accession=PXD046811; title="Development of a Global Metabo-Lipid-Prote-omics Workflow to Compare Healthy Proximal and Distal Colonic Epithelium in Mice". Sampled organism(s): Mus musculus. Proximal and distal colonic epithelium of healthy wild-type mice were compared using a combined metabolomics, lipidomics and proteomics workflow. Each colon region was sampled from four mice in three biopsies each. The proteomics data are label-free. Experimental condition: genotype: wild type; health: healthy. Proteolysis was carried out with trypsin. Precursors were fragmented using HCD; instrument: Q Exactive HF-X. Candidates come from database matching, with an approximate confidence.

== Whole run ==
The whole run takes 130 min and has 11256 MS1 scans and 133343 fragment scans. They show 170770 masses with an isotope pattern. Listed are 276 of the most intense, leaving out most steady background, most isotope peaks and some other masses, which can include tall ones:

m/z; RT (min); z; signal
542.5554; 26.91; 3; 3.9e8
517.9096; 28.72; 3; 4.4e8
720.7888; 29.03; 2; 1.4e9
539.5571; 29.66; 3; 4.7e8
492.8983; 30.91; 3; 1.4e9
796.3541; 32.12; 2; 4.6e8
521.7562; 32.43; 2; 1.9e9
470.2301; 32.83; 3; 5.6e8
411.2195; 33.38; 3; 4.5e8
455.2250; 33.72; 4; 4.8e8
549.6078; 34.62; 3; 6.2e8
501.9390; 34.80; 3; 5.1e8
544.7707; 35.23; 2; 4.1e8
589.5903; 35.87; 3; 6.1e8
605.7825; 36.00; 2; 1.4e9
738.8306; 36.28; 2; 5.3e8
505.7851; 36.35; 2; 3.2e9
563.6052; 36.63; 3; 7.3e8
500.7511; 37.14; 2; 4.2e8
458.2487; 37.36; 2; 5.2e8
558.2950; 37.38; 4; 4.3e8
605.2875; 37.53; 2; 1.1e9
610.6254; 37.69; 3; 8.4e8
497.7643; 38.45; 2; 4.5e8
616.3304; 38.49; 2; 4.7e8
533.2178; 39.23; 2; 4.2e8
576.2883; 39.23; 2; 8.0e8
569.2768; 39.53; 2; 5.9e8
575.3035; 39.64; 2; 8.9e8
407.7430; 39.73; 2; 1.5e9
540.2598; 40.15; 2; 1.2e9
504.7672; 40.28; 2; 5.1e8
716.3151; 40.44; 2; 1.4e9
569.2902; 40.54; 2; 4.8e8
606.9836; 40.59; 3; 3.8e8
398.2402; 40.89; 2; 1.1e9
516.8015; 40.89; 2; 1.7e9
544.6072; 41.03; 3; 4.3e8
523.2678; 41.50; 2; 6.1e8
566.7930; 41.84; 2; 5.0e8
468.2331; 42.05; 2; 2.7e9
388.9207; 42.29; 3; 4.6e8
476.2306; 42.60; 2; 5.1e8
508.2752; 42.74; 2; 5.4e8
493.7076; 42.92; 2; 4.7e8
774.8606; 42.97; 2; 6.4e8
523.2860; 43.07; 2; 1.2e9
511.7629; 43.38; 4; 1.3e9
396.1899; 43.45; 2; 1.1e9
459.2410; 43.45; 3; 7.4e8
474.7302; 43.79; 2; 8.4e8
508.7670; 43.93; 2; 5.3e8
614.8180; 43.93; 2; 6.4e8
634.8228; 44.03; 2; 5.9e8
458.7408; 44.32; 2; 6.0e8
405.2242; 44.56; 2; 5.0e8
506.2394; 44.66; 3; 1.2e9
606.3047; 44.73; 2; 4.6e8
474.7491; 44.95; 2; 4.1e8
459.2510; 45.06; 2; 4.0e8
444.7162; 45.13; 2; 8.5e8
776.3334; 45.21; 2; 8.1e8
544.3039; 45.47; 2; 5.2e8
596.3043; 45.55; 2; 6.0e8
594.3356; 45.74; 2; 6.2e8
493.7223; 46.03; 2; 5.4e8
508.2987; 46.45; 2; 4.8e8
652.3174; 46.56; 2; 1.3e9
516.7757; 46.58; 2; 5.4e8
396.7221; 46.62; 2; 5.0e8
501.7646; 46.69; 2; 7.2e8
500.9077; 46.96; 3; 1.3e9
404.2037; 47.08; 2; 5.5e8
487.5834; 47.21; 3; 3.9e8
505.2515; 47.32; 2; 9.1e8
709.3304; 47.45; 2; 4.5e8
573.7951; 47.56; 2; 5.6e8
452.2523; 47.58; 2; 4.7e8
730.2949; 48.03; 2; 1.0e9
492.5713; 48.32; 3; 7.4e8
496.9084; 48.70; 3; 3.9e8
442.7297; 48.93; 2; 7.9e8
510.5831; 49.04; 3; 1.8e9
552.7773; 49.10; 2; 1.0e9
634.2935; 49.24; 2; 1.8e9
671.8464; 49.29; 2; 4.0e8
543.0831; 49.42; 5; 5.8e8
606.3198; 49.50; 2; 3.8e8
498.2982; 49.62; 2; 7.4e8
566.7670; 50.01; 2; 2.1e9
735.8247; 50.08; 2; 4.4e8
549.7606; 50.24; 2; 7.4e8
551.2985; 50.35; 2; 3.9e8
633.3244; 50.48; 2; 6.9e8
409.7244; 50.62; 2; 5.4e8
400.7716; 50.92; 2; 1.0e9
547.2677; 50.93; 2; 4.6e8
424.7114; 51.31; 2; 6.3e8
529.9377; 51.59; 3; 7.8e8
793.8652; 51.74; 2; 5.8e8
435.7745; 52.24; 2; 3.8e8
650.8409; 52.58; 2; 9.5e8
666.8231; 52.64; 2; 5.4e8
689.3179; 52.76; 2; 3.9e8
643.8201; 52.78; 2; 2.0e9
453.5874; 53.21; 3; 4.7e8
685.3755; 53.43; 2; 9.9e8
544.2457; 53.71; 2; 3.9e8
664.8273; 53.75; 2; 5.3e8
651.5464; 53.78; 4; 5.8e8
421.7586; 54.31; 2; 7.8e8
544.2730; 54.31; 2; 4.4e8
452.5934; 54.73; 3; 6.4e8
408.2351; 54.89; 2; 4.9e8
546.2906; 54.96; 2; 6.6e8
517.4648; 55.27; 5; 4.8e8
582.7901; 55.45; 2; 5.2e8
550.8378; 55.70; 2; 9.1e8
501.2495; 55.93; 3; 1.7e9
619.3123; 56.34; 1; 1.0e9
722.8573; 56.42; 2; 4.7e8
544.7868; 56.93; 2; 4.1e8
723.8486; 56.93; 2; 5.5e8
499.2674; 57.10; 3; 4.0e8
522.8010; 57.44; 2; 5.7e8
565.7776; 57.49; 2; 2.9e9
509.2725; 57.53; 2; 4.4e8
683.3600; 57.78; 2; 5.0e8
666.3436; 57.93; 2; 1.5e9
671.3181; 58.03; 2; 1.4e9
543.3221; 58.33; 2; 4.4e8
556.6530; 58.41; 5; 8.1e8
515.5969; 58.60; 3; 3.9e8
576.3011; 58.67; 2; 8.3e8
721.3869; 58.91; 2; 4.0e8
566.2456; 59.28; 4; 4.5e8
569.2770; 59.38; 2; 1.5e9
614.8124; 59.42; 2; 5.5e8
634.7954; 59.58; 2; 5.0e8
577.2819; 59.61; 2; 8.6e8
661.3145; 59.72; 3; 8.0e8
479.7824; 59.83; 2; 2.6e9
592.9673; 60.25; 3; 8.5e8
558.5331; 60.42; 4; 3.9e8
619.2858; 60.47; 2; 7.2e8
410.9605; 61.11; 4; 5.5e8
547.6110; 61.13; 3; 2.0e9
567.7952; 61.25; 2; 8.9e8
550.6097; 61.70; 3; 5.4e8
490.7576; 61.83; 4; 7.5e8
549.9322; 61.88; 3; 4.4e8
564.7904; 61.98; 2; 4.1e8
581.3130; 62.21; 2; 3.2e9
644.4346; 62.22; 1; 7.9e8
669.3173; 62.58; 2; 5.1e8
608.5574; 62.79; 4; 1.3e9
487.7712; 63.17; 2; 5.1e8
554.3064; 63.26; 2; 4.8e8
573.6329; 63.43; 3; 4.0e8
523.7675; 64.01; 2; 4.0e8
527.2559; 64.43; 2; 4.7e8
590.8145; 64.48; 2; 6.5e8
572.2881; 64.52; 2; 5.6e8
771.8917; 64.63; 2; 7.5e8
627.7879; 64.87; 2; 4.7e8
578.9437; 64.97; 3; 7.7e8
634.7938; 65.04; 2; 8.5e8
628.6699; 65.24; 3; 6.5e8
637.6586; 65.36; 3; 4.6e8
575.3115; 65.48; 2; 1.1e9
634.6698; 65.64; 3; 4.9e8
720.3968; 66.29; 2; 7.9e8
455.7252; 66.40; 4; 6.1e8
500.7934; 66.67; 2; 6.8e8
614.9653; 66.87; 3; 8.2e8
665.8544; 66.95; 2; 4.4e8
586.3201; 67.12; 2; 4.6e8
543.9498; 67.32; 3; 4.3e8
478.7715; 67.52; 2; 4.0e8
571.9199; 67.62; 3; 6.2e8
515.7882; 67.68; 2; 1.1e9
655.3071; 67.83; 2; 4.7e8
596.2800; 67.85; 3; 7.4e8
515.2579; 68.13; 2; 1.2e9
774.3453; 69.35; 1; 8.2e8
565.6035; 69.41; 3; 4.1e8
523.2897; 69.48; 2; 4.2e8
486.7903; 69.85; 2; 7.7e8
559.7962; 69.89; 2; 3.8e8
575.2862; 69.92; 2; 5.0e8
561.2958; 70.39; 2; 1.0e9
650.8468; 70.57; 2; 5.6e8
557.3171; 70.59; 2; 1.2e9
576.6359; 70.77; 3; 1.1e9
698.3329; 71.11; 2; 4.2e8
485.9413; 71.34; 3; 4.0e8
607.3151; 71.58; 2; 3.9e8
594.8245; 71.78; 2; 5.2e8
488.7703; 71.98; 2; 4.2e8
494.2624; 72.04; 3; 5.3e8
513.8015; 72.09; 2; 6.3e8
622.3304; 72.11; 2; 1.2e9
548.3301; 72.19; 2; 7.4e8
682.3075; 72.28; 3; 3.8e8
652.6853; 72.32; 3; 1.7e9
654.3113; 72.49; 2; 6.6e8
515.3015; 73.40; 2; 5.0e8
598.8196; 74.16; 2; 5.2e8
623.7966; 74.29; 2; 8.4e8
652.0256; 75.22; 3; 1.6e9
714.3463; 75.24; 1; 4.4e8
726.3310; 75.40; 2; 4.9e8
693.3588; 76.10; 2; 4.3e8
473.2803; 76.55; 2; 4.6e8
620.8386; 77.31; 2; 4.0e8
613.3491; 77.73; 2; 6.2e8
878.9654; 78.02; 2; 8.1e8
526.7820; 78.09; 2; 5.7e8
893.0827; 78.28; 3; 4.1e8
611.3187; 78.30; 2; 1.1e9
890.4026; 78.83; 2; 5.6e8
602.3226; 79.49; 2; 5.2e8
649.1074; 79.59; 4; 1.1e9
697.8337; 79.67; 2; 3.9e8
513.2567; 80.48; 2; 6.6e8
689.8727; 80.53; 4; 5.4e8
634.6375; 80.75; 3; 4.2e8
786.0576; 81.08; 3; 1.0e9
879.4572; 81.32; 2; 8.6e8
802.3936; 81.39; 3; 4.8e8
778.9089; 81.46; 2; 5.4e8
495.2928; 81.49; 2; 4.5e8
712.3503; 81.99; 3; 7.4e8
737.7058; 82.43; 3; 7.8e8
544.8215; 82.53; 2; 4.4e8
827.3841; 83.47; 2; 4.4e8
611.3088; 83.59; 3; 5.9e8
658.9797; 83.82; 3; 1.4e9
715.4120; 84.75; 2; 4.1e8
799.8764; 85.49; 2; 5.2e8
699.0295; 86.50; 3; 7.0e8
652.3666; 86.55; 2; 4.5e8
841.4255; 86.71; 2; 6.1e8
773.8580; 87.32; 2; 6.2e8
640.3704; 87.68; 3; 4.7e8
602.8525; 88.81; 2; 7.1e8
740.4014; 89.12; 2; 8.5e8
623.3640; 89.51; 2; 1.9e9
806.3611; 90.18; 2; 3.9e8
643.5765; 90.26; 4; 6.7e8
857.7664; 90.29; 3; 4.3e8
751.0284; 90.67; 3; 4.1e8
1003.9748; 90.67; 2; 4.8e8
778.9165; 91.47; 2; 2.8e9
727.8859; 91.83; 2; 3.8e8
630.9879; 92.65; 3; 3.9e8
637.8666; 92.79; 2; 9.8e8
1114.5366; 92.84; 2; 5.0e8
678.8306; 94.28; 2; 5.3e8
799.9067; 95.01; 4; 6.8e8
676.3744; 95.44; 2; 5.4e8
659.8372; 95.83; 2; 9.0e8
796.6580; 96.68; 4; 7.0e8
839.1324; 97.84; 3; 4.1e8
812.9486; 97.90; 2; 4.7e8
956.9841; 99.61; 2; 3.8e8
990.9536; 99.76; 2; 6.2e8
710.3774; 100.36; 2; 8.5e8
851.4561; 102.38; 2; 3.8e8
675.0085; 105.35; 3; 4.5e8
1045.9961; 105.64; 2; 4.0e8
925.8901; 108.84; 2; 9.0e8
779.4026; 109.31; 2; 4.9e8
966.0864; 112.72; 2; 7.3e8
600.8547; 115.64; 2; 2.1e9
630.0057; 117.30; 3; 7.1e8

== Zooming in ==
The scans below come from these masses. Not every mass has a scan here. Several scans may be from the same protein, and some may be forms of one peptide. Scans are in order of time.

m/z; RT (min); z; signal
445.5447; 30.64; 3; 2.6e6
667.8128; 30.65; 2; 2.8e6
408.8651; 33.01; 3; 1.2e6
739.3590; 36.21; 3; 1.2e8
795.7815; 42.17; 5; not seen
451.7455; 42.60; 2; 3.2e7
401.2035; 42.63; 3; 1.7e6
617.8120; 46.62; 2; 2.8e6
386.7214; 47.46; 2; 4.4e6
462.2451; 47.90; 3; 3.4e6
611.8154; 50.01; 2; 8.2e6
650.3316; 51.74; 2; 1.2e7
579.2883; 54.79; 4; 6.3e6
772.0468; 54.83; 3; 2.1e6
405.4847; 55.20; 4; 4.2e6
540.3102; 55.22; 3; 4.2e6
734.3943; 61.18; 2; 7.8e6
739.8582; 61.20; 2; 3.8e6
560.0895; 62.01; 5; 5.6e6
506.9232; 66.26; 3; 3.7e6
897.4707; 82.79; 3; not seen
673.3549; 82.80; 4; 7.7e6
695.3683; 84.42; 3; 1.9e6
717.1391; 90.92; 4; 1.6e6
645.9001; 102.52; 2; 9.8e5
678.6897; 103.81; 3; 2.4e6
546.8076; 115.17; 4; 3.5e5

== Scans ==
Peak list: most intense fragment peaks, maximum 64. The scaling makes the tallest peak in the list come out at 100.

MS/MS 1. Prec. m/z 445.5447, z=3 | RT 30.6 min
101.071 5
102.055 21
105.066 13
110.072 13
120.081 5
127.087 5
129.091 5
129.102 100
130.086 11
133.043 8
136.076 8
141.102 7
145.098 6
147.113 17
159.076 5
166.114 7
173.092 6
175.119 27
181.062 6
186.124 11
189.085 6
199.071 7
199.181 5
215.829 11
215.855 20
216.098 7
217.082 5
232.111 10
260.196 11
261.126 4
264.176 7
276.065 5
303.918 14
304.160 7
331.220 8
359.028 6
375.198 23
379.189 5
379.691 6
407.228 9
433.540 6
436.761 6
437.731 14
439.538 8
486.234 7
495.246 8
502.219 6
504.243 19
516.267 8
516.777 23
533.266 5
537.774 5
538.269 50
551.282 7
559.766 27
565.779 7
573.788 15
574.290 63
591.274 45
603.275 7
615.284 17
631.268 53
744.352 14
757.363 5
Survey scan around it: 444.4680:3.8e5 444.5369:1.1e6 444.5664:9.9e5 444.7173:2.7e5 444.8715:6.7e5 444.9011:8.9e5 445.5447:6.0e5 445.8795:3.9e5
Ranked matches:
1. ERSEELSEAER - near certain
From: Cytoglobin (Cygb, Q9CX80)
Peaks accounted for: a1 = 102.06 | y1 = 175.12 | y2 = 304.16 | y3 = 375.20 | parent-H2O+++ = 439.54 | y4-H2O = 486.23 | b4 = 502.22 | y4 = 504.24 | y5 = 591.27 | a5 = 603.28 | b5 = 631.27 | b6 = 744.35

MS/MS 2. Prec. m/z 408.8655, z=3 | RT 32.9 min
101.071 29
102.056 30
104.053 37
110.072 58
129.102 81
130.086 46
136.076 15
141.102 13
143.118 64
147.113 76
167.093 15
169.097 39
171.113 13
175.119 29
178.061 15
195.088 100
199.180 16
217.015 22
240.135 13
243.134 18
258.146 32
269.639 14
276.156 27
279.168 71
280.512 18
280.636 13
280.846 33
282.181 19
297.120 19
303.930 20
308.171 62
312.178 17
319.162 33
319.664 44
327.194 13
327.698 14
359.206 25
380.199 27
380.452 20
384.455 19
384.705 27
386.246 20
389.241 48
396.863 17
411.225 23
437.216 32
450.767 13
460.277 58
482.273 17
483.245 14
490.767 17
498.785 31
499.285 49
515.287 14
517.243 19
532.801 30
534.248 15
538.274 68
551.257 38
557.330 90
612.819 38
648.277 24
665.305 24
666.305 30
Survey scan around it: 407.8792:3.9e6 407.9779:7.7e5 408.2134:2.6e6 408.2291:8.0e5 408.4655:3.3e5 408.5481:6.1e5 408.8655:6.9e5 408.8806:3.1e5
Ranked matches:
1. MQEGQLPEHR - very likely
From: Periplakin (Ppl, Q9R269)
Peaks accounted for: imm(Q) = 101.07 | imm(E) = 102.06 | imm(M) = 104.05 | imm(H) = 110.07 | y1 = 175.12 | y4++ = 269.64 | y2 = 312.18 | y8++ = 483.25 | y4 = 538.27
Further peaks fit a co-eluting peptide: GHLENNPALEK (3+, m/z 407.88): y1 = 147.11 | b2 = 195.09 | y2 = 276.16 | b3 = 308.17 | y3 = 389.24 | b4 = 437.22 | y4 = 460.28 | b5 = 551.26 | y5 = 557.33 | b6 = 665.31

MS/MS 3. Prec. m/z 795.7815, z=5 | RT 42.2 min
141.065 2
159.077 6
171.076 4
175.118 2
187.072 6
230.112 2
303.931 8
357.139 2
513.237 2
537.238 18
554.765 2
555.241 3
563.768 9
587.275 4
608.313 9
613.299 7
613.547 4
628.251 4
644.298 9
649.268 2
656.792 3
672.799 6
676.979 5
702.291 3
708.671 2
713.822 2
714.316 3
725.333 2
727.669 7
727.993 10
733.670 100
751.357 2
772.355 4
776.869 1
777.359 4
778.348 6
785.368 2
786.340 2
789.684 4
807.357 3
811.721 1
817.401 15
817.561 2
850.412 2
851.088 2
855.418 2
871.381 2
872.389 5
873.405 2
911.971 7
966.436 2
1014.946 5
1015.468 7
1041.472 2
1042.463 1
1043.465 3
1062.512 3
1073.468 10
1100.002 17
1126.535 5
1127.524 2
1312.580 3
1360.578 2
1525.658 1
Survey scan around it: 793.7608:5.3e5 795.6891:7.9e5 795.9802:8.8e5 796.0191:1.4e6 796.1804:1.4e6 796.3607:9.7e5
Ranked matches:
1. AVKEDEAEPAQEEVPTQGEDPPVHSSNSAPQHPKPSR - toss-up
From: Myosin XVB (Myo15b, I7HPW8), if the peptide is right
Peaks accounted for: y1 = 175.12 | y17+++ = 608.31 | y20+++ = 708.67 | b13++ = 713.82 | b7-H2O = 725.33 | y21+++ = 751.36 | y23+++ = 817.40 | y24+++ = 850.41 | b8 = 872.39 | y17++ = 911.97 | y20++ = 1062.51 | y21++ = 1126.54

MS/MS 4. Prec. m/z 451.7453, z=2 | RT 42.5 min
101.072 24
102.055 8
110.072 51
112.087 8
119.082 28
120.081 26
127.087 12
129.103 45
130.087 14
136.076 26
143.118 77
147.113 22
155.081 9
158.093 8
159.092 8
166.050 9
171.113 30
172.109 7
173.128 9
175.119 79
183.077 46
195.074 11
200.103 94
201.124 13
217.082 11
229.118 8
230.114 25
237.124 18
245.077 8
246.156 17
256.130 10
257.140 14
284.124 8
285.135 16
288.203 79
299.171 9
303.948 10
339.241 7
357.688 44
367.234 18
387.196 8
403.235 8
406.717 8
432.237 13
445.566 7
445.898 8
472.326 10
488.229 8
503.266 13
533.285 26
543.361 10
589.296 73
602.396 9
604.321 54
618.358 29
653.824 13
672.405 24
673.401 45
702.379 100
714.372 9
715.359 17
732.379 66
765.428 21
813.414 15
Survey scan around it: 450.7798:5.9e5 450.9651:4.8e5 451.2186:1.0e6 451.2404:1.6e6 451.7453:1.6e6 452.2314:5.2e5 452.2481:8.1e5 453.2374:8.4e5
Ranked matches:
1. AVQATWAR - near certain
From: Cytoglobin (Cygb, Q9CX80)
Peaks accounted for: imm(Q) = 101.07 | imm(R-NH3) = 112.09 | a2 = 143.12 | y1-NH3 = 158.09 | imm(W) = 159.09 | b2 = 171.11 | y1 = 175.12 | y2 = 246.16 | b3 = 299.17 | y6-H2O++ = 357.69 | y3 = 432.24 | y4 = 533.29 | y5 = 604.32 | y6-H2O = 714.37 | y6-NH3 = 715.36 | y6 = 732.38

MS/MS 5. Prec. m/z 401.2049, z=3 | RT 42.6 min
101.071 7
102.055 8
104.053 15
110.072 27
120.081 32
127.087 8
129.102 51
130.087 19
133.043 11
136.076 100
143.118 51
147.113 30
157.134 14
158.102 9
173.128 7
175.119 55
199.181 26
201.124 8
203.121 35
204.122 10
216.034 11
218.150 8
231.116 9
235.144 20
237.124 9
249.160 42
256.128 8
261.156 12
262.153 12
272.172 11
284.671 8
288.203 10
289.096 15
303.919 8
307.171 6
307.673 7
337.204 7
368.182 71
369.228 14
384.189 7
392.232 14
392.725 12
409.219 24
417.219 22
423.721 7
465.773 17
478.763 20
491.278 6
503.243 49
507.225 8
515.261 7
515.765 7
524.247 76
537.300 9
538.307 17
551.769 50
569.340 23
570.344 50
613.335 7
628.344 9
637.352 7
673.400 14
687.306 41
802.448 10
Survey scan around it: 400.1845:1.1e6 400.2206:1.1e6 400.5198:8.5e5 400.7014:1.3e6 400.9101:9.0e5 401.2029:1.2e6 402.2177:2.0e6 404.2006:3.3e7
Ranked matches:
1. VPGDMEIERR - very likely
From: Cytoglobin (Cygb, Q9CX80)
Peaks accounted for: imm(E) = 102.06 | imm(M) = 104.05 | y1 = 175.12 | y9+++ = 368.18 | y6++ = 417.22 | y8++ = 503.24 | y9++ = 551.77

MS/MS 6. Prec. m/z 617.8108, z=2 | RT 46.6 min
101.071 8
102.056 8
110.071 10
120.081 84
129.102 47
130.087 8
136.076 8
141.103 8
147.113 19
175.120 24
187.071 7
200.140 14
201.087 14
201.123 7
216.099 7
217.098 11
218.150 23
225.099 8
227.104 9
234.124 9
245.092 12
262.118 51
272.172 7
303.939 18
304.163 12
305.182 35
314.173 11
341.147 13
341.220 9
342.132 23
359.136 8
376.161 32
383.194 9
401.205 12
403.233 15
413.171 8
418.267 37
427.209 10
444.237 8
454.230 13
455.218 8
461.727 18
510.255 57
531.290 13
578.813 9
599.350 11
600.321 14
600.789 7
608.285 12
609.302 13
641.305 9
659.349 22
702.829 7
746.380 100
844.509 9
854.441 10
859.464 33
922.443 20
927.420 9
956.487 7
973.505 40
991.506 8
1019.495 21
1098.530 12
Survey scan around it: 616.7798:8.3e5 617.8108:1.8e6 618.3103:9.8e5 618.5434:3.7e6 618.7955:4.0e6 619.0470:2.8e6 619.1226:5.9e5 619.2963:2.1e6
Ranked matches:
1. FNNLSQQVER - near certain
From: Periplakin (Ppl, Q9R269)
Peaks accounted for: imm(Q) = 101.07 | imm(E) = 102.06 | imm(F) = 120.08 | y1 = 175.12 | internal LS = 201.12 | internal SQ = 216.10 | a2 = 234.12 | b2-NH3 = 245.09 | b2 = 262.12 | y2 = 304.16 | b3-NH3 = 359.14 | b3 = 376.16 | y3 = 403.23 | y4 = 531.29 | parent-NH3++ = 609.30 | y5 = 659.35 | y6 = 746.38 | y7 = 859.46 | y8-NH3 = 956.49 | y8 = 973.51

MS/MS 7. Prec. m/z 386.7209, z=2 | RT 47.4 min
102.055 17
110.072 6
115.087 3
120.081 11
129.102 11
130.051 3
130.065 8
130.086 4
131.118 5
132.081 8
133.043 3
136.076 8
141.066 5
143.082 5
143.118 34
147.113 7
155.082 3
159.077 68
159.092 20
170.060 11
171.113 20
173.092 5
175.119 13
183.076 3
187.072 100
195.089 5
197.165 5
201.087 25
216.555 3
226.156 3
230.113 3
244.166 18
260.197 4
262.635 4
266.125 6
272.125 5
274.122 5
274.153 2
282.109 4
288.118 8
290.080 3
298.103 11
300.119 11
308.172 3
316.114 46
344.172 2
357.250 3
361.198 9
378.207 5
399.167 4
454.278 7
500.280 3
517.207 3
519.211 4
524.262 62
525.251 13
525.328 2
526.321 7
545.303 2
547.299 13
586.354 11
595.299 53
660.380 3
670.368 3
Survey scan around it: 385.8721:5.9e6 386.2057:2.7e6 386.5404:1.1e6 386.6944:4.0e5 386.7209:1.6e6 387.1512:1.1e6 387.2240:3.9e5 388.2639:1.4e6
Ranked matches:
1. TGALSAPR - toss-up
From: Protocadherin-16 (Dchs1, E9PVD3), if the peptide is right
Peaks accounted for: b2-H2O = 141.07 | b2 = 159.08 | y1 = 175.12 | b3 = 230.11 | parent-NH3++ = 378.21

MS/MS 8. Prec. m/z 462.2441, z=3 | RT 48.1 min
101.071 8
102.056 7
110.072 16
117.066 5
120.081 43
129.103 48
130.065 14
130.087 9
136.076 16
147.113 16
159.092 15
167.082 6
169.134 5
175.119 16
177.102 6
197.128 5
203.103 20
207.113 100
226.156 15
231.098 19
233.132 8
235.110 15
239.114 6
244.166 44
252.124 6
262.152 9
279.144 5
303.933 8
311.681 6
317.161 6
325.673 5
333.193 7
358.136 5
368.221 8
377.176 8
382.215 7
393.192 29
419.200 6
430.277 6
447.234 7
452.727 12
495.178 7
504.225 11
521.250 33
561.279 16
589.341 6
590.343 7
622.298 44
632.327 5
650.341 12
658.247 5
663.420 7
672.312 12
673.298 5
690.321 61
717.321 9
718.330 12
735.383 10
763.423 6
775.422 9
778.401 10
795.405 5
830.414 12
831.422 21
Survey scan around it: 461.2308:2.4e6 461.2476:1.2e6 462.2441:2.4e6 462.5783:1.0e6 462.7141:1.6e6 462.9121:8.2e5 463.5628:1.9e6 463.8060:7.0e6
Ranked matches:
1. KPHTWLTQMSR - near certain
From: Myosin XVB (Myo15b, I7HPW8)
Peaks accounted for: imm(Q) = 101.07 | imm(H) = 110.07 | imm(W) = 159.09 | y1 = 175.12 | b2 = 226.16 | y4-H2O++ = 252.12 | y2 = 262.15 | b5-NH3++ = 317.16 | b5++ = 325.67 | b6++ = 382.22 | y3 = 393.19 | b4-NH3 = 447.23 | y7-NH3++ = 452.73 | y4-NH3 = 504.23 | y4 = 521.25 | y5 = 622.30 | b5-H2O = 632.33 | b5 = 650.34 | y6 = 735.38 | b6 = 763.42

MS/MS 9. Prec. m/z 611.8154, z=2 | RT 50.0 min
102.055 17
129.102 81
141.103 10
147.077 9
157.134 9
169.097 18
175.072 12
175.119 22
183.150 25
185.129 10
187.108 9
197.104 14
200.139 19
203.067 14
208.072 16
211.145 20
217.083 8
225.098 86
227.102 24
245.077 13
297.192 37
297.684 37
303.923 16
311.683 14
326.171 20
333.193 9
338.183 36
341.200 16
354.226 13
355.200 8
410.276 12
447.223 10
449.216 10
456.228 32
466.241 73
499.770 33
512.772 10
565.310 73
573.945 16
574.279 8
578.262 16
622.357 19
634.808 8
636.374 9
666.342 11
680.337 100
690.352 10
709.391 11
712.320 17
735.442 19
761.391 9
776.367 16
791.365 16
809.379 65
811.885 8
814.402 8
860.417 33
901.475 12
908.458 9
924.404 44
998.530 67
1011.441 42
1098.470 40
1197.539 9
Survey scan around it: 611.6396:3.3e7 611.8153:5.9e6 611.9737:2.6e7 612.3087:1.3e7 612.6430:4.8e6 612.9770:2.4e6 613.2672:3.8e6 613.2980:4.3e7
Ranked matches:
1. SHPPTQLEWK - very likely
From: Myosin XVB (Myo15b, I7HPW8)
Peaks accounted for: imm(E) = 102.06 | y1-H2O = 129.10 | a2 = 197.10 | b2 = 225.10 | y2 = 333.19 | y8++ = 499.77 | b7 = 761.39 | y7 = 901.48 | y8 = 998.53
Further peaks fit a co-eluting peptide: LPAKPEVSSDEDVQYR (3+, m/z 611.64): y1 = 175.12 | b2 = 211.15 | y2 = 338.18 | b4 = 410.28 | y3 = 466.24 | y4 = 565.31 | b6 = 636.37 | y5 = 680.34 | b7 = 735.44 | y6 = 809.38 | y7 = 924.40 | y8 = 1011.44 | y9 = 1098.47 | y10 = 1197.54

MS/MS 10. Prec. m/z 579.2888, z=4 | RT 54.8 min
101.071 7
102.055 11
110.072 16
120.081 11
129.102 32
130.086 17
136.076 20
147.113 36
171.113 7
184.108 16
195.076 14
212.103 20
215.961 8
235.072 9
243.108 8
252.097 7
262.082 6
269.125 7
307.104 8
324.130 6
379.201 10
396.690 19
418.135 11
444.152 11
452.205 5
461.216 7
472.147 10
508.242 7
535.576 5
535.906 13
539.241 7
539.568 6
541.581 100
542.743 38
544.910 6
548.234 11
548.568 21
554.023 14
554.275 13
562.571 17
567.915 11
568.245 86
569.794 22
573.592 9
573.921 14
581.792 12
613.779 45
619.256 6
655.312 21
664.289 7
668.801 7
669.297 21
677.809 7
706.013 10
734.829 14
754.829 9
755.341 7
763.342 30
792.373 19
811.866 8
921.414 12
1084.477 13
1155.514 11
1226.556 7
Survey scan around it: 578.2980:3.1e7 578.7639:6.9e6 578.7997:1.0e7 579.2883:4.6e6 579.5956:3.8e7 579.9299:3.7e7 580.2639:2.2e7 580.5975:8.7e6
Ranked matches:
1. TPSVESHALTEPMEDKNISTK - toss-up
From: Myosin XVB (Myo15b, I7HPW8), if the peptide is right
Peaks accounted for: imm(E) = 102.06 | imm(H) = 110.07 | y1-H2O = 129.10 | y1-NH3 = 130.09 | y1 = 147.11 | a2 = 171.11 | y20++++ = 554.02 | y20++++ 13C = 554.28 | y10++ = 581.79 | y19+++ = 706.01 | b14++ = 755.34
Further peaks fit a co-eluting peptide: NPGNQAAYEHFETMK (3+, m/z 579.60): b2 = 212.10 | b3 = 269.13 | y3 = 379.20 | y4 = 508.24 | y5 = 655.31 | y6 = 792.37 | y7 = 921.41 | y8 = 1084.48 | y9 = 1155.51 | y10 = 1226.56

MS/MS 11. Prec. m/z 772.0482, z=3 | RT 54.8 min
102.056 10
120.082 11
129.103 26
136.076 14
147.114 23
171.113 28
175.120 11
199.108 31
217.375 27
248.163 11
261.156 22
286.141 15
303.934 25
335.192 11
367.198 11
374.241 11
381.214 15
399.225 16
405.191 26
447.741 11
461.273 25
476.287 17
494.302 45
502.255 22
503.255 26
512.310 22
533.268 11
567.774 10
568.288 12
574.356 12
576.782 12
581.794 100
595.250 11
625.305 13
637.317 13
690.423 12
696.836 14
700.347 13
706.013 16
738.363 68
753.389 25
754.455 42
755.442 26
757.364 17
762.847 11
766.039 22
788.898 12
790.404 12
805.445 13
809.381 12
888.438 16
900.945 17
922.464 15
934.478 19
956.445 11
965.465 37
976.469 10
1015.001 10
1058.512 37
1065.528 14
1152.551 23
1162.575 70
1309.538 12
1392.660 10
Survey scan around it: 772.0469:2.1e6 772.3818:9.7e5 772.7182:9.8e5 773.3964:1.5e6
Ranked matches:
1. TPSVESHALTEPMEDKNISTK - near certain
From: Myosin XVB (Myo15b, I7HPW8)
Peaks accounted for: imm(E) = 102.06 | y1-H2O = 129.10 | y1 = 147.11 | a2 = 171.11 | b2 = 199.11 | y2 = 248.16 | b3 = 286.14 | y3 = 335.19 | b4-H2O = 367.20 | b8++ = 405.19 | b10-H2O++ = 503.26 | y9++ = 533.27 | b11-H2O++ = 567.77 | b11++ = 576.78 | y10++ = 581.79 | b12++ = 625.31 | y11-H2O++ = 637.32 | y6 = 690.42 | y12++ = 696.84 | y19+++ = 706.01 | y20+++ = 738.36 | y13++ = 753.39 | parent-H2O+++ = 766.04 | y14++ = 788.90 | y7 = 805.45 | b8 = 809.38 | y16++ = 900.95 | b9 = 922.46 | y8 = 934.48 | y17-H2O++ = 956.45 | y17++ = 965.47 | y18++ = 1015.00 | y19++ = 1058.51 | y9 = 1065.53 | b11 = 1152.55 | y10 = 1162.58 | y12 = 1392.66

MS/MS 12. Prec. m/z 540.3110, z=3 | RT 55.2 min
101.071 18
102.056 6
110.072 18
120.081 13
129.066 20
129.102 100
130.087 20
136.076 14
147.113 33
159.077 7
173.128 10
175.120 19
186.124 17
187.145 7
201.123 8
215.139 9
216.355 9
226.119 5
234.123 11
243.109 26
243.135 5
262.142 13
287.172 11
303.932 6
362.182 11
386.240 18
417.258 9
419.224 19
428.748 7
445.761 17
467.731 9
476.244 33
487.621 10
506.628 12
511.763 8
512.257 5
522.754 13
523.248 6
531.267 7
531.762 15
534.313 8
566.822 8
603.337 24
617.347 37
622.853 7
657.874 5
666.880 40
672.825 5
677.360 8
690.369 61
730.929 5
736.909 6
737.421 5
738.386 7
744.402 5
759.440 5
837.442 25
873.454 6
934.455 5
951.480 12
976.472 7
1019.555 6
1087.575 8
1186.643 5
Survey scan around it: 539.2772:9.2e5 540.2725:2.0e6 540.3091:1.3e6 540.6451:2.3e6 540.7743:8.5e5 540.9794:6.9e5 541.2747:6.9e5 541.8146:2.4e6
Ranked matches:
1. TGKVTLEYRPVIDK - near certain
From: Succinate dehydrogenase [ubiquinone] flavoprotein subunit, mitochondrial (Sdha, Q8K2B3)
Peaks accounted for: imm(E) = 102.06 | y1-H2O = 129.10 | y1-NH3 = 130.09 | imm(Y) = 136.08 | y1 = 147.11 | b2 = 159.08 | y2 = 262.14 | b3 = 287.17 | b4 = 386.24 | y7++ = 445.76 | y12+++ = 487.62 | y13+++ = 506.63 | parent-H2O+++ = 534.31 | y9++ = 566.82 | y10++ = 617.35 | b11++ = 622.85 | y11-H2O++ = 657.87 | y11++ = 666.88 | y12++ = 730.93 | b13++ = 736.91 | y13++ = 759.44 | y8 = 1019.56

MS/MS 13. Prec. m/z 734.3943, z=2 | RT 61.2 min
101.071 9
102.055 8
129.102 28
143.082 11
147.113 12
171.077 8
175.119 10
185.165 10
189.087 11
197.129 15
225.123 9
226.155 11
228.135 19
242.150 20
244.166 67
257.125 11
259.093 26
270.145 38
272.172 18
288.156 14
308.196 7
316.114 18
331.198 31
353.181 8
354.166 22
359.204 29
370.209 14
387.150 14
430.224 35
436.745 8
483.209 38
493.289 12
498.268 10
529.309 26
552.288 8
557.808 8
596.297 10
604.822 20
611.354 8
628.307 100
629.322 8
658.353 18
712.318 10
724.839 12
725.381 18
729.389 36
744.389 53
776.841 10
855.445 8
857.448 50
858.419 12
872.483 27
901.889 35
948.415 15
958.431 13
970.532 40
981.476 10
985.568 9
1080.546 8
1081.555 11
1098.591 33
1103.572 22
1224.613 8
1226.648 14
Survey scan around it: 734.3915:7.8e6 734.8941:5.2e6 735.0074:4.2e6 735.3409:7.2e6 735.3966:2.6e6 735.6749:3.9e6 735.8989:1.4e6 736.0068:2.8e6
Ranked matches: no confident match

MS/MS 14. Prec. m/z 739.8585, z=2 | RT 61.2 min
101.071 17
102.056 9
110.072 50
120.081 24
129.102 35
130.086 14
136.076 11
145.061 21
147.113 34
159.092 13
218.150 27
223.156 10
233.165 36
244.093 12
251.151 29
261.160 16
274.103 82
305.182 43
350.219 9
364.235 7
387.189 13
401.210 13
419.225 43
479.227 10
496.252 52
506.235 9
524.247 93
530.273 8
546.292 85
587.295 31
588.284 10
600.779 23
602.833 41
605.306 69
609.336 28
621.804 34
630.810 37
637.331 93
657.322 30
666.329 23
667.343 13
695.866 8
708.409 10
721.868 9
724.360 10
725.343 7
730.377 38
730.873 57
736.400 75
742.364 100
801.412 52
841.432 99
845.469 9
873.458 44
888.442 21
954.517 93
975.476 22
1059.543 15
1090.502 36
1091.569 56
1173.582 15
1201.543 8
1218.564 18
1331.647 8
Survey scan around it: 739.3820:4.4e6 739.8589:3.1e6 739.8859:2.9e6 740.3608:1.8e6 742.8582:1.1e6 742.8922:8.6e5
Ranked matches:
1. FLQDSSPSEELAR - near certain
From: Myosin XVB (Myo15b, I7HPW8)
Peaks accounted for: imm(Q) = 101.07 | imm(E) = 102.06 | imm(F) = 120.08 | a2 = 233.17 | b2 = 261.16 | y7++ = 401.21 | y11-H2O++ = 600.78 | y12-H2O++ = 657.32 | y12++ = 666.33 | y7 = 801.41 | y8 = 888.44 | y9 = 975.48 | y10 = 1090.50 | y11-NH3 = 1201.54 | y11 = 1218.56 | y12 = 1331.65

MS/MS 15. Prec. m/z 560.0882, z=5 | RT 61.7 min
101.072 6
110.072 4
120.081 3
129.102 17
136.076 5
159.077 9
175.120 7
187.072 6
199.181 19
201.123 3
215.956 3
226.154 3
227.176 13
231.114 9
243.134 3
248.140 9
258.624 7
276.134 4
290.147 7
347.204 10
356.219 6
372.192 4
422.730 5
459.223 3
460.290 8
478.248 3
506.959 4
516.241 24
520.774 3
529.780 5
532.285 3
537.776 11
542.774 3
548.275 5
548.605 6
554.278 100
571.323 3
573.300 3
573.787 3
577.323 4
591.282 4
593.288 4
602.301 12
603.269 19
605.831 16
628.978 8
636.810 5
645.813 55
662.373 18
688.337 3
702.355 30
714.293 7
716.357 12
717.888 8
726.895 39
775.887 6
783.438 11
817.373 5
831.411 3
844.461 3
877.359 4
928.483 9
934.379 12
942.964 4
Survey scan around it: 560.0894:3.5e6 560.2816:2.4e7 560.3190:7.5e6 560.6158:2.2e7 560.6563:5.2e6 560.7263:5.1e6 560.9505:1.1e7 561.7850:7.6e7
Ranked matches:
1. LEFEDGSVLKQFLSETEKLSPEDR - very likely
From: Ubiquitin carboxyl-terminal hydrolase isozyme L1 (Uchl1, Q9R0P9)
Peaks accounted for: imm(Q) = 101.07 | imm(F) = 120.08 | y1 = 175.12 | b2 = 243.13 | y4++ = 258.62 | y2 = 290.15 | b3-H2O = 372.19 | y7++ = 422.73 | y8-H2O++ = 478.25 | y4 = 516.24 | y9++ = 537.78 | y10-H2O++ = 593.29 | y10++ = 602.30 | y5 = 603.27 | y11-H2O++ = 636.81 | y11++ = 645.81 | y12++ = 702.36 | y6 = 716.36 | y13++ = 775.89 | y14-NH3++ = 831.41 | y7 = 844.46

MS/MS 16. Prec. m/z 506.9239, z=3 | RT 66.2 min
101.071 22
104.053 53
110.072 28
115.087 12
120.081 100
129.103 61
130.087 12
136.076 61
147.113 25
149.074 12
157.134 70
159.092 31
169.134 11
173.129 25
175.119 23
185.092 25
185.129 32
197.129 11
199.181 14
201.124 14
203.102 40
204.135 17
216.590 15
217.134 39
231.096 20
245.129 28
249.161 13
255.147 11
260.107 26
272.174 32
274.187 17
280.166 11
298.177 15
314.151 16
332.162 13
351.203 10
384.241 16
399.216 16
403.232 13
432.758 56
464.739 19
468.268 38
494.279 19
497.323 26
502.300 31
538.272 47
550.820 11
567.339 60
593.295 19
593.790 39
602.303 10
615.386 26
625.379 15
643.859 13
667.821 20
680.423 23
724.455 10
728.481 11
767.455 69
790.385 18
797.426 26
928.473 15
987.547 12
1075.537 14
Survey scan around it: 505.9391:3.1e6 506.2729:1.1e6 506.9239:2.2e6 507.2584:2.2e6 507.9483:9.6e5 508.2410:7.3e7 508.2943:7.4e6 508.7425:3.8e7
Ranked matches:
1. ALMQFMGDQPKPR - near certain
From: Myosin XVB (Myo15b, I7HPW8)
Peaks accounted for: imm(Q) = 101.07 | imm(M) = 104.05 | imm(F) = 120.08 | a2 = 157.13 | y1 = 175.12 | b2 = 185.13 | y4++ = 249.16 | y2-NH3 = 255.15 | y2 = 272.17 | y7++ = 399.22 | y8++ = 464.74 | y4 = 497.32 | y9++ = 538.27 | y10-H2O++ = 593.30 | y10-NH3++ = 593.79 | y10++ = 602.30 | y5 = 625.38 | y11++ = 667.82 | y7 = 797.43 | y8 = 928.47 | y9 = 1075.54
Further peaks fit a co-eluting peptide: YSRPGTQLLVEVR (3+, m/z 506.62): y2 = 274.19 | y3 = 403.23 | y4 = 502.30 | y5 = 615.39 | b7 = 790.39

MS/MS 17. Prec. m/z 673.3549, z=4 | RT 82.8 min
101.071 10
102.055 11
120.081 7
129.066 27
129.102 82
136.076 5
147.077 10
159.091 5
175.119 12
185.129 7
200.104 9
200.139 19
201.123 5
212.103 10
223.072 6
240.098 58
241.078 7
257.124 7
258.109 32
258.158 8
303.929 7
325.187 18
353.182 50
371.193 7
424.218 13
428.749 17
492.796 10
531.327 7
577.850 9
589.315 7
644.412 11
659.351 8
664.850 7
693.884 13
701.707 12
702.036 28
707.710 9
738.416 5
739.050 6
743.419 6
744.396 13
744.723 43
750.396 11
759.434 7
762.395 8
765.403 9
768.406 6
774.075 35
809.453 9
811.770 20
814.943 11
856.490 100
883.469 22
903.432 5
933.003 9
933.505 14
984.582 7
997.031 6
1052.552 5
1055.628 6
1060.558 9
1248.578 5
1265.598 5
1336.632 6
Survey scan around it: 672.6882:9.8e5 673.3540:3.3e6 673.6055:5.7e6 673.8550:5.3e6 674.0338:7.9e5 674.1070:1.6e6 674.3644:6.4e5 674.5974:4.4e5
Ranked matches:
1. EQLAQQQVHVEMDVAKPDLTAALR - near certain
From: Glial fibrillary acidic protein (Gfap, P03995)
Peaks accounted for: imm(Q) = 101.07 | a1 = 102.06 | y1 = 175.12 | internal LA = 185.13 | internal AQ = 200.10 | internal AK = 200.14 | b2-H2O = 240.10 | internal QQ = 257.12 | b2 = 258.11 | b3-H2O = 353.18 | b3 = 371.19 | b4-H2O = 424.22 | y8++ = 428.75 | y9++ = 492.80 | y5 = 531.33 | y11++ = 577.85 | y16+++ = 589.32 | y6 = 644.41 | y19+++ = 707.71 | y20+++ = 750.40 | y7 = 759.43 | y14++ = 765.40 | y21+++ = 774.08 | y22+++ = 811.77 | y15++ = 814.94 | y8 = 856.49 | y16++ = 883.47 | y17++ = 933.00 | y17++ 13C = 933.51 | y9 = 984.58 | y18++ = 997.03 | y19-NH3++ = 1052.55 | y10 = 1055.63

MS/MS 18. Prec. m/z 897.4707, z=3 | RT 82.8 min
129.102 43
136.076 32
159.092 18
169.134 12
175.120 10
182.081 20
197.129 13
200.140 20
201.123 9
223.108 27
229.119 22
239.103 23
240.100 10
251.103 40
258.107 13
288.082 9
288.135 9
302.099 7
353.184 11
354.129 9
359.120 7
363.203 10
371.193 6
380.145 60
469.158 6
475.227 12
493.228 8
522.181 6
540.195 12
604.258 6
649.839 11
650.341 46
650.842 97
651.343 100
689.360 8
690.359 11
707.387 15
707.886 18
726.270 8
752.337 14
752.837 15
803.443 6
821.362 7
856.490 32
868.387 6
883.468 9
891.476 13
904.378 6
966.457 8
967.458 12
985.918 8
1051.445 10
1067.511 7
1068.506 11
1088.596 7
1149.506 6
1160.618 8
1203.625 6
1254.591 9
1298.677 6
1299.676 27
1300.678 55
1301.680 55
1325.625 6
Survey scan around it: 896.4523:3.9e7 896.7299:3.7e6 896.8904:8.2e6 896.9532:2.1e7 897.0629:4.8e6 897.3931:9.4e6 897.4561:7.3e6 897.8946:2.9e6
The same neutral mass as scan 17, at another charge and at about the same time. The peaks in common include scan 17's b2, b3, y1, y8 and y16++.
Ranked matches:
1. EQLAQQQVHVEMDVAKPDLTAALR - toss-up
From: Glial fibrillary acidic protein (Gfap, P03995), if the peptide is right
Peaks accounted for: y1 = 175.12 | b2-H2O = 240.10 | b2 = 258.11 | b3-H2O = 353.18 | b3 = 371.19 | y8 = 856.49 | y16++ = 883.47 | parent-H2O+++ = 891.48 | y21++ = 1160.62
Further peaks fit a co-eluting peptide: AKYPDYEVTWADDGY (2+, m/z 896.88): y1 = 182.08 | b2 = 200.14 | y2 = 239.10 | y3 = 354.13 | b3 = 363.20 | y4 = 469.16 | y5 = 540.20 | y6 = 726.27 | b8 = 966.46 | b9 = 1067.51

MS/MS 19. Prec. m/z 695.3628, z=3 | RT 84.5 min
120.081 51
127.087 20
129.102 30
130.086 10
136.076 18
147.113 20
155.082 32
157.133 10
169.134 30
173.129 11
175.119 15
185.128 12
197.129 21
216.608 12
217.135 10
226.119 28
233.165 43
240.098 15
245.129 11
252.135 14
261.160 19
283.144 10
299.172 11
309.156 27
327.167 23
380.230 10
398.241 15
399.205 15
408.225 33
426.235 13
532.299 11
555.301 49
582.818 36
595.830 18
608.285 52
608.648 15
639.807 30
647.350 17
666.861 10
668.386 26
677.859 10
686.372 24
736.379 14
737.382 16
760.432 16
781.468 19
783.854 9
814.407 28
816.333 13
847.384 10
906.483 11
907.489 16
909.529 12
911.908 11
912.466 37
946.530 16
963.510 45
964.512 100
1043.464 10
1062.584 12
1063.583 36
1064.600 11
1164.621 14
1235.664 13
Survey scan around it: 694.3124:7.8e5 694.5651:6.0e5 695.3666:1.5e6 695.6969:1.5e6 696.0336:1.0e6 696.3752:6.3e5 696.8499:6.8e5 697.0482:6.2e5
Ranked matches:
1. IFPVSGESGSDVQLLGVSHR - very likely
From: Myosin XVB (Myo15b, I7HPW8)
Peaks accounted for: imm(F) = 120.08 | y1 = 175.12 | a2 = 233.17 | b2 = 261.16 | y5 = 555.30 | y18+++ = 608.65 | y6 = 668.39 | y13++ = 677.86 | y7 = 781.47 | y16++ = 814.41 | y8 = 909.53 | y18++ = 912.47

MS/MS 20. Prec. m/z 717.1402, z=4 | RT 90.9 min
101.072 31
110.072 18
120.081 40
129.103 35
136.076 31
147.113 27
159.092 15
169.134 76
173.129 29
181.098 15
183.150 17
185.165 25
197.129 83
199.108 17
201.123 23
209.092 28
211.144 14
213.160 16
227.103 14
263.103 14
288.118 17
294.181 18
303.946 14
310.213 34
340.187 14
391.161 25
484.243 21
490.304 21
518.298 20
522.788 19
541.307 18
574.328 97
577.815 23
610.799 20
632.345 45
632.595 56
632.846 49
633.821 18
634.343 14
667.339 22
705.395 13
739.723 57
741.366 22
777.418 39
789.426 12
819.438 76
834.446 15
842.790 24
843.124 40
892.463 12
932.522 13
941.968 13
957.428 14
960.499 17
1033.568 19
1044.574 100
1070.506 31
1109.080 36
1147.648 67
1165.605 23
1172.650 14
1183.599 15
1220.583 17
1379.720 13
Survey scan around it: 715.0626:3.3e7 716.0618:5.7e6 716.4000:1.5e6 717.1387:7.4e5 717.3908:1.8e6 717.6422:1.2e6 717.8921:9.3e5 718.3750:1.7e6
Ranked matches:
1. EPIPVLPTVHYNMGGIPTNYKGQVLK - very likely
From: Succinate dehydrogenase [ubiquinone] flavoprotein subunit, mitochondrial (Sdha, Q8K2B3)
Peaks accounted for: imm(Q) = 101.07 | imm(H) = 110.07 | y1-H2O = 129.10 | imm(Y) = 136.08 | y1 = 147.11 | a2 = 199.11 | b2-H2O = 209.09 | b2 = 227.10 | internal IPV = 310.21 | b3 = 340.19 | b5-H2O = 518.30 | y10++ = 574.33 | y23++++ = 632.35 | y23++++ 13C = 632.60 | y23++++ 13C2 = 632.85 | y20+++ = 739.72 | y21+++ = 777.42 | y23+++ = 842.79 | y23+++ 13C = 843.12 | y8-NH3 = 932.52 | y17++ = 960.50 | y9-NH3 = 1033.57 | y20++ = 1109.08 | y10 = 1147.65

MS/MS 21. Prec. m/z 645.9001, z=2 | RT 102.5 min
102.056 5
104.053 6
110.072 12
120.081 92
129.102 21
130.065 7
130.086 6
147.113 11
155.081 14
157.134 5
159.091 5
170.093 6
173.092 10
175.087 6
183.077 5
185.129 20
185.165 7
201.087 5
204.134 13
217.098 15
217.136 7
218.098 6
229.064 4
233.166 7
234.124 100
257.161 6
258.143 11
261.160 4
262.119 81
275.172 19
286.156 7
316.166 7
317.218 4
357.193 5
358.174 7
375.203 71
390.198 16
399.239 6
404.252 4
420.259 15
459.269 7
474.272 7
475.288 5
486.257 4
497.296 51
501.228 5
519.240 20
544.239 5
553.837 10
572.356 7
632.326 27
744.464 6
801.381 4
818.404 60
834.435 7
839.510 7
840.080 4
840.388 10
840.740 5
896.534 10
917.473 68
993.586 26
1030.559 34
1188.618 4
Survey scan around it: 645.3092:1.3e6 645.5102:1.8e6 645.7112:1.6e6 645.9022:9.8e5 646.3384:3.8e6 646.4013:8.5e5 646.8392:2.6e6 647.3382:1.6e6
Ranked matches:
1. LALPGPGLLGLNR - near certain
From: Myosin XVB (Myo15b, I7HPW8)
Peaks accounted for: a2 = 157.13 | b2 = 185.13 | y8++ = 420.26 | y4 = 459.27 | y10++ = 497.30 | y11++ = 553.84 | y5 = 572.36 | y8 = 839.51 | y9 = 896.53 | y10 = 993.59
Further peaks fit a co-eluting peptide: NFIVWLEDQK (2+, m/z 646.34): y1 = 147.11 | b2 = 262.12 | y2 = 275.17 | b3 = 375.20 | y3 = 390.20 | b4 = 474.27 | y4 = 519.24 | y5 = 632.33 | y6 = 818.40 | y7 = 917.47 | y8 = 1030.56

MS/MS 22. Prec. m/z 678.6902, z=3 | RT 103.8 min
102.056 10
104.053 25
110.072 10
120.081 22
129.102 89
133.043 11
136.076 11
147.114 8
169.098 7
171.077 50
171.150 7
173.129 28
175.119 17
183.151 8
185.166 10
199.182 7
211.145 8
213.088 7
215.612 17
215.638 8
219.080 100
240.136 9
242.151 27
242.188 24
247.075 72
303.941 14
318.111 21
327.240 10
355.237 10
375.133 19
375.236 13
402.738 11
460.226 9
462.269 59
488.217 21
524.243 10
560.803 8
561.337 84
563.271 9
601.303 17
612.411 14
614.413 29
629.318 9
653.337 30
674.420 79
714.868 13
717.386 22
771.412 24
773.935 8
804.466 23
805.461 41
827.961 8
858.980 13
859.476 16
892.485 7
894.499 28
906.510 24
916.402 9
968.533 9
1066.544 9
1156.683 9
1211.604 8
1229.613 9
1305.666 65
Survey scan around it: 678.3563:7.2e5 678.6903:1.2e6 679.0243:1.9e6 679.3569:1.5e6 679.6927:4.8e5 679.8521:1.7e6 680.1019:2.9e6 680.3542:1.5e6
Ranked matches:
1. DMAGLLKPAAC(+57.02)TMLVSSLR - near certain
From: Pyruvate carboxylase, mitochondrial (Pc, Q05920)
Peaks accounted for: imm(M) = 104.05 | imm(C(cam)) = 133.04 | internal PA = 169.10 | y1 = 175.12 | a2 = 219.08 | internal PAA = 240.14 | internal AGL = 242.15 | internal LK = 242.19 | b2 = 247.08 | b3 = 318.11 | internal AGLL = 355.24 | b4 = 375.13 | y3 = 375.24 | a5 = 460.23 | y4 = 462.27 | b5 = 488.22 | y5 = 561.34 | b6 = 601.30 | y12++ = 653.34 | y6 = 674.42 | y13++ = 717.39 | y7 = 805.46 | y16++ = 858.98 | y16++ 13C = 859.48 | y17++ = 894.50 | y8 = 906.51 | b10 = 968.53 | y9 = 1066.54 | b12-H2O = 1211.60 | b12 = 1229.61 | y12 = 1305.67

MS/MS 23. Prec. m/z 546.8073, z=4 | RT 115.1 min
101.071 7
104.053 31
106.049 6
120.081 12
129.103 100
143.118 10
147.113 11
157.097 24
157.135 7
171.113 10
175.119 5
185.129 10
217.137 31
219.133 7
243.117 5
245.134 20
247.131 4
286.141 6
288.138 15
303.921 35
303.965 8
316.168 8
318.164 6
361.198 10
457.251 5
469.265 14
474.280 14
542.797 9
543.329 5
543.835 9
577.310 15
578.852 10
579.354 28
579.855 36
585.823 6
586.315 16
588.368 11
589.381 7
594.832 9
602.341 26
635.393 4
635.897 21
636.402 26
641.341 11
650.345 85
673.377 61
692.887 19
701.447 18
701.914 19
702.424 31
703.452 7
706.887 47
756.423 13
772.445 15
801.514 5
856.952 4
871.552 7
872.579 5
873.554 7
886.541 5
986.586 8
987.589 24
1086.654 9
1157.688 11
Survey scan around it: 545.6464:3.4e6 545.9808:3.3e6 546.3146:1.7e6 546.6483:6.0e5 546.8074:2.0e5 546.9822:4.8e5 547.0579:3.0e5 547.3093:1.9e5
Ranked matches:
1. RPGLRDELFSQLVAQLWR - near certain
From: Myosin XVB (Myo15b, I7HPW8)
Peaks accounted for: imm(Q) = 101.07 | imm(F) = 120.08 | y1 = 175.12 | y2 = 361.20 | y3-NH3 = 457.25 | b8++ = 469.27 | y3 = 474.28 | b9++ = 542.80 | b10-H2O++ = 577.31 | b10++ = 586.32 | y4 = 602.34 | b11-H2O++ = 641.34 | b11++ = 650.35 | y5 = 673.38 | b12++ = 706.89 | b13++ = 756.42 | y6 = 772.45

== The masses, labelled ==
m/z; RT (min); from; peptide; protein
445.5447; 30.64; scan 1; ERSEELSEAER; Cygb
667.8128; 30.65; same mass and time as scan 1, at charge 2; ERSEELSEAER; Cygb
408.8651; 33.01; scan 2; MQEGQLPEHR; Ppl
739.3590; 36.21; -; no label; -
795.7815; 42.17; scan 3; AVKEDEAEPAQEEVPTQGEDPPVHSSNSAPQHPKPSR (uncertain); Myo15b, if the peptide is right
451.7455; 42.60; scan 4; AVQATWAR; Cygb
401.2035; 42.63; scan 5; VPGDMEIERR; Cygb
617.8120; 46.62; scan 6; FNNLSQQVER; Ppl
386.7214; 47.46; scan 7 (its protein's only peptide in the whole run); TGALSAPR (only a guess); Dchs1, if the peptide is right (rests on one peptide)
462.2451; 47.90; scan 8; KPHTWLTQMSR; Myo15b
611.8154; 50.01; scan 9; SHPPTQLEWK; Myo15b
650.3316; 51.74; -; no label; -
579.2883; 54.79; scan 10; TPSVESHALTEPMEDKNISTK (uncertain); Myo15b, if the peptide is right
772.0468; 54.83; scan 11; TPSVESHALTEPMEDKNISTK; Myo15b
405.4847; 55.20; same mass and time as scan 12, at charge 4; TGKVTLEYRPVIDK; Sdha
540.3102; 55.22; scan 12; TGKVTLEYRPVIDK; Sdha
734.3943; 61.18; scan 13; no label; -
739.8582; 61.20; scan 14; FLQDSSPSEELAR; Myo15b
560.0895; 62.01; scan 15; LEFEDGSVLKQFLSETEKLSPEDR; Uchl1
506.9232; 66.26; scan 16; ALMQFMGDQPKPR; Myo15b
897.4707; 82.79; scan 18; EQLAQQQVHVEMDVAKPDLTAALR (uncertain); Gfap, if the peptide is right
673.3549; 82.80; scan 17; EQLAQQQVHVEMDVAKPDLTAALR; Gfap
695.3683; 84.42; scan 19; IFPVSGESGSDVQLLGVSHR; Myo15b
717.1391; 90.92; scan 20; EPIPVLPTVHYNMGGIPTNYKGQVLK; Sdha
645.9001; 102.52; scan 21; LALPGPGLLGLNR; Myo15b
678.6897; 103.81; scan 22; DMAGLLKPAAC(+57.02)TMLVSSLR; Pc
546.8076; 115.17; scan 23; RPGLRDELFSQLVAQLWR; Myo15b

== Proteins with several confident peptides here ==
- Scans 1, 4 and 5: 3 peptides of Cytoglobin (Cygb, Q9CX80). These scans cover residues 4-24 and 26-33 of its 190 residues.
- Scans 2 and 6: 2 peptides of Periplakin (Ppl, Q9R269). These scans cover residues 59-68 and 709-718 of its 1755 residues.
- Scans 8, 9, 11, 14, 16, 19, 21 and 23: 8 peptides of Myosin XVB (Myo15b, I7HPW8). These scans cover residues 1547-1564, 1631-1640, 2213-2233, 2338-2357, 2558-2568, 2608-2620, 2687-2699 and 2940-2952 of its 3033 residues. Scans 3 and 10 may belong here too.
- Scans 12 and 20: 2 peptides of Succinate dehydrogenase [ubiquinone] flavoprotein subunit, mitochondrial (Sdha, Q8K2B3). These scans cover residues 398-423 and 634-647 of its 664 residues.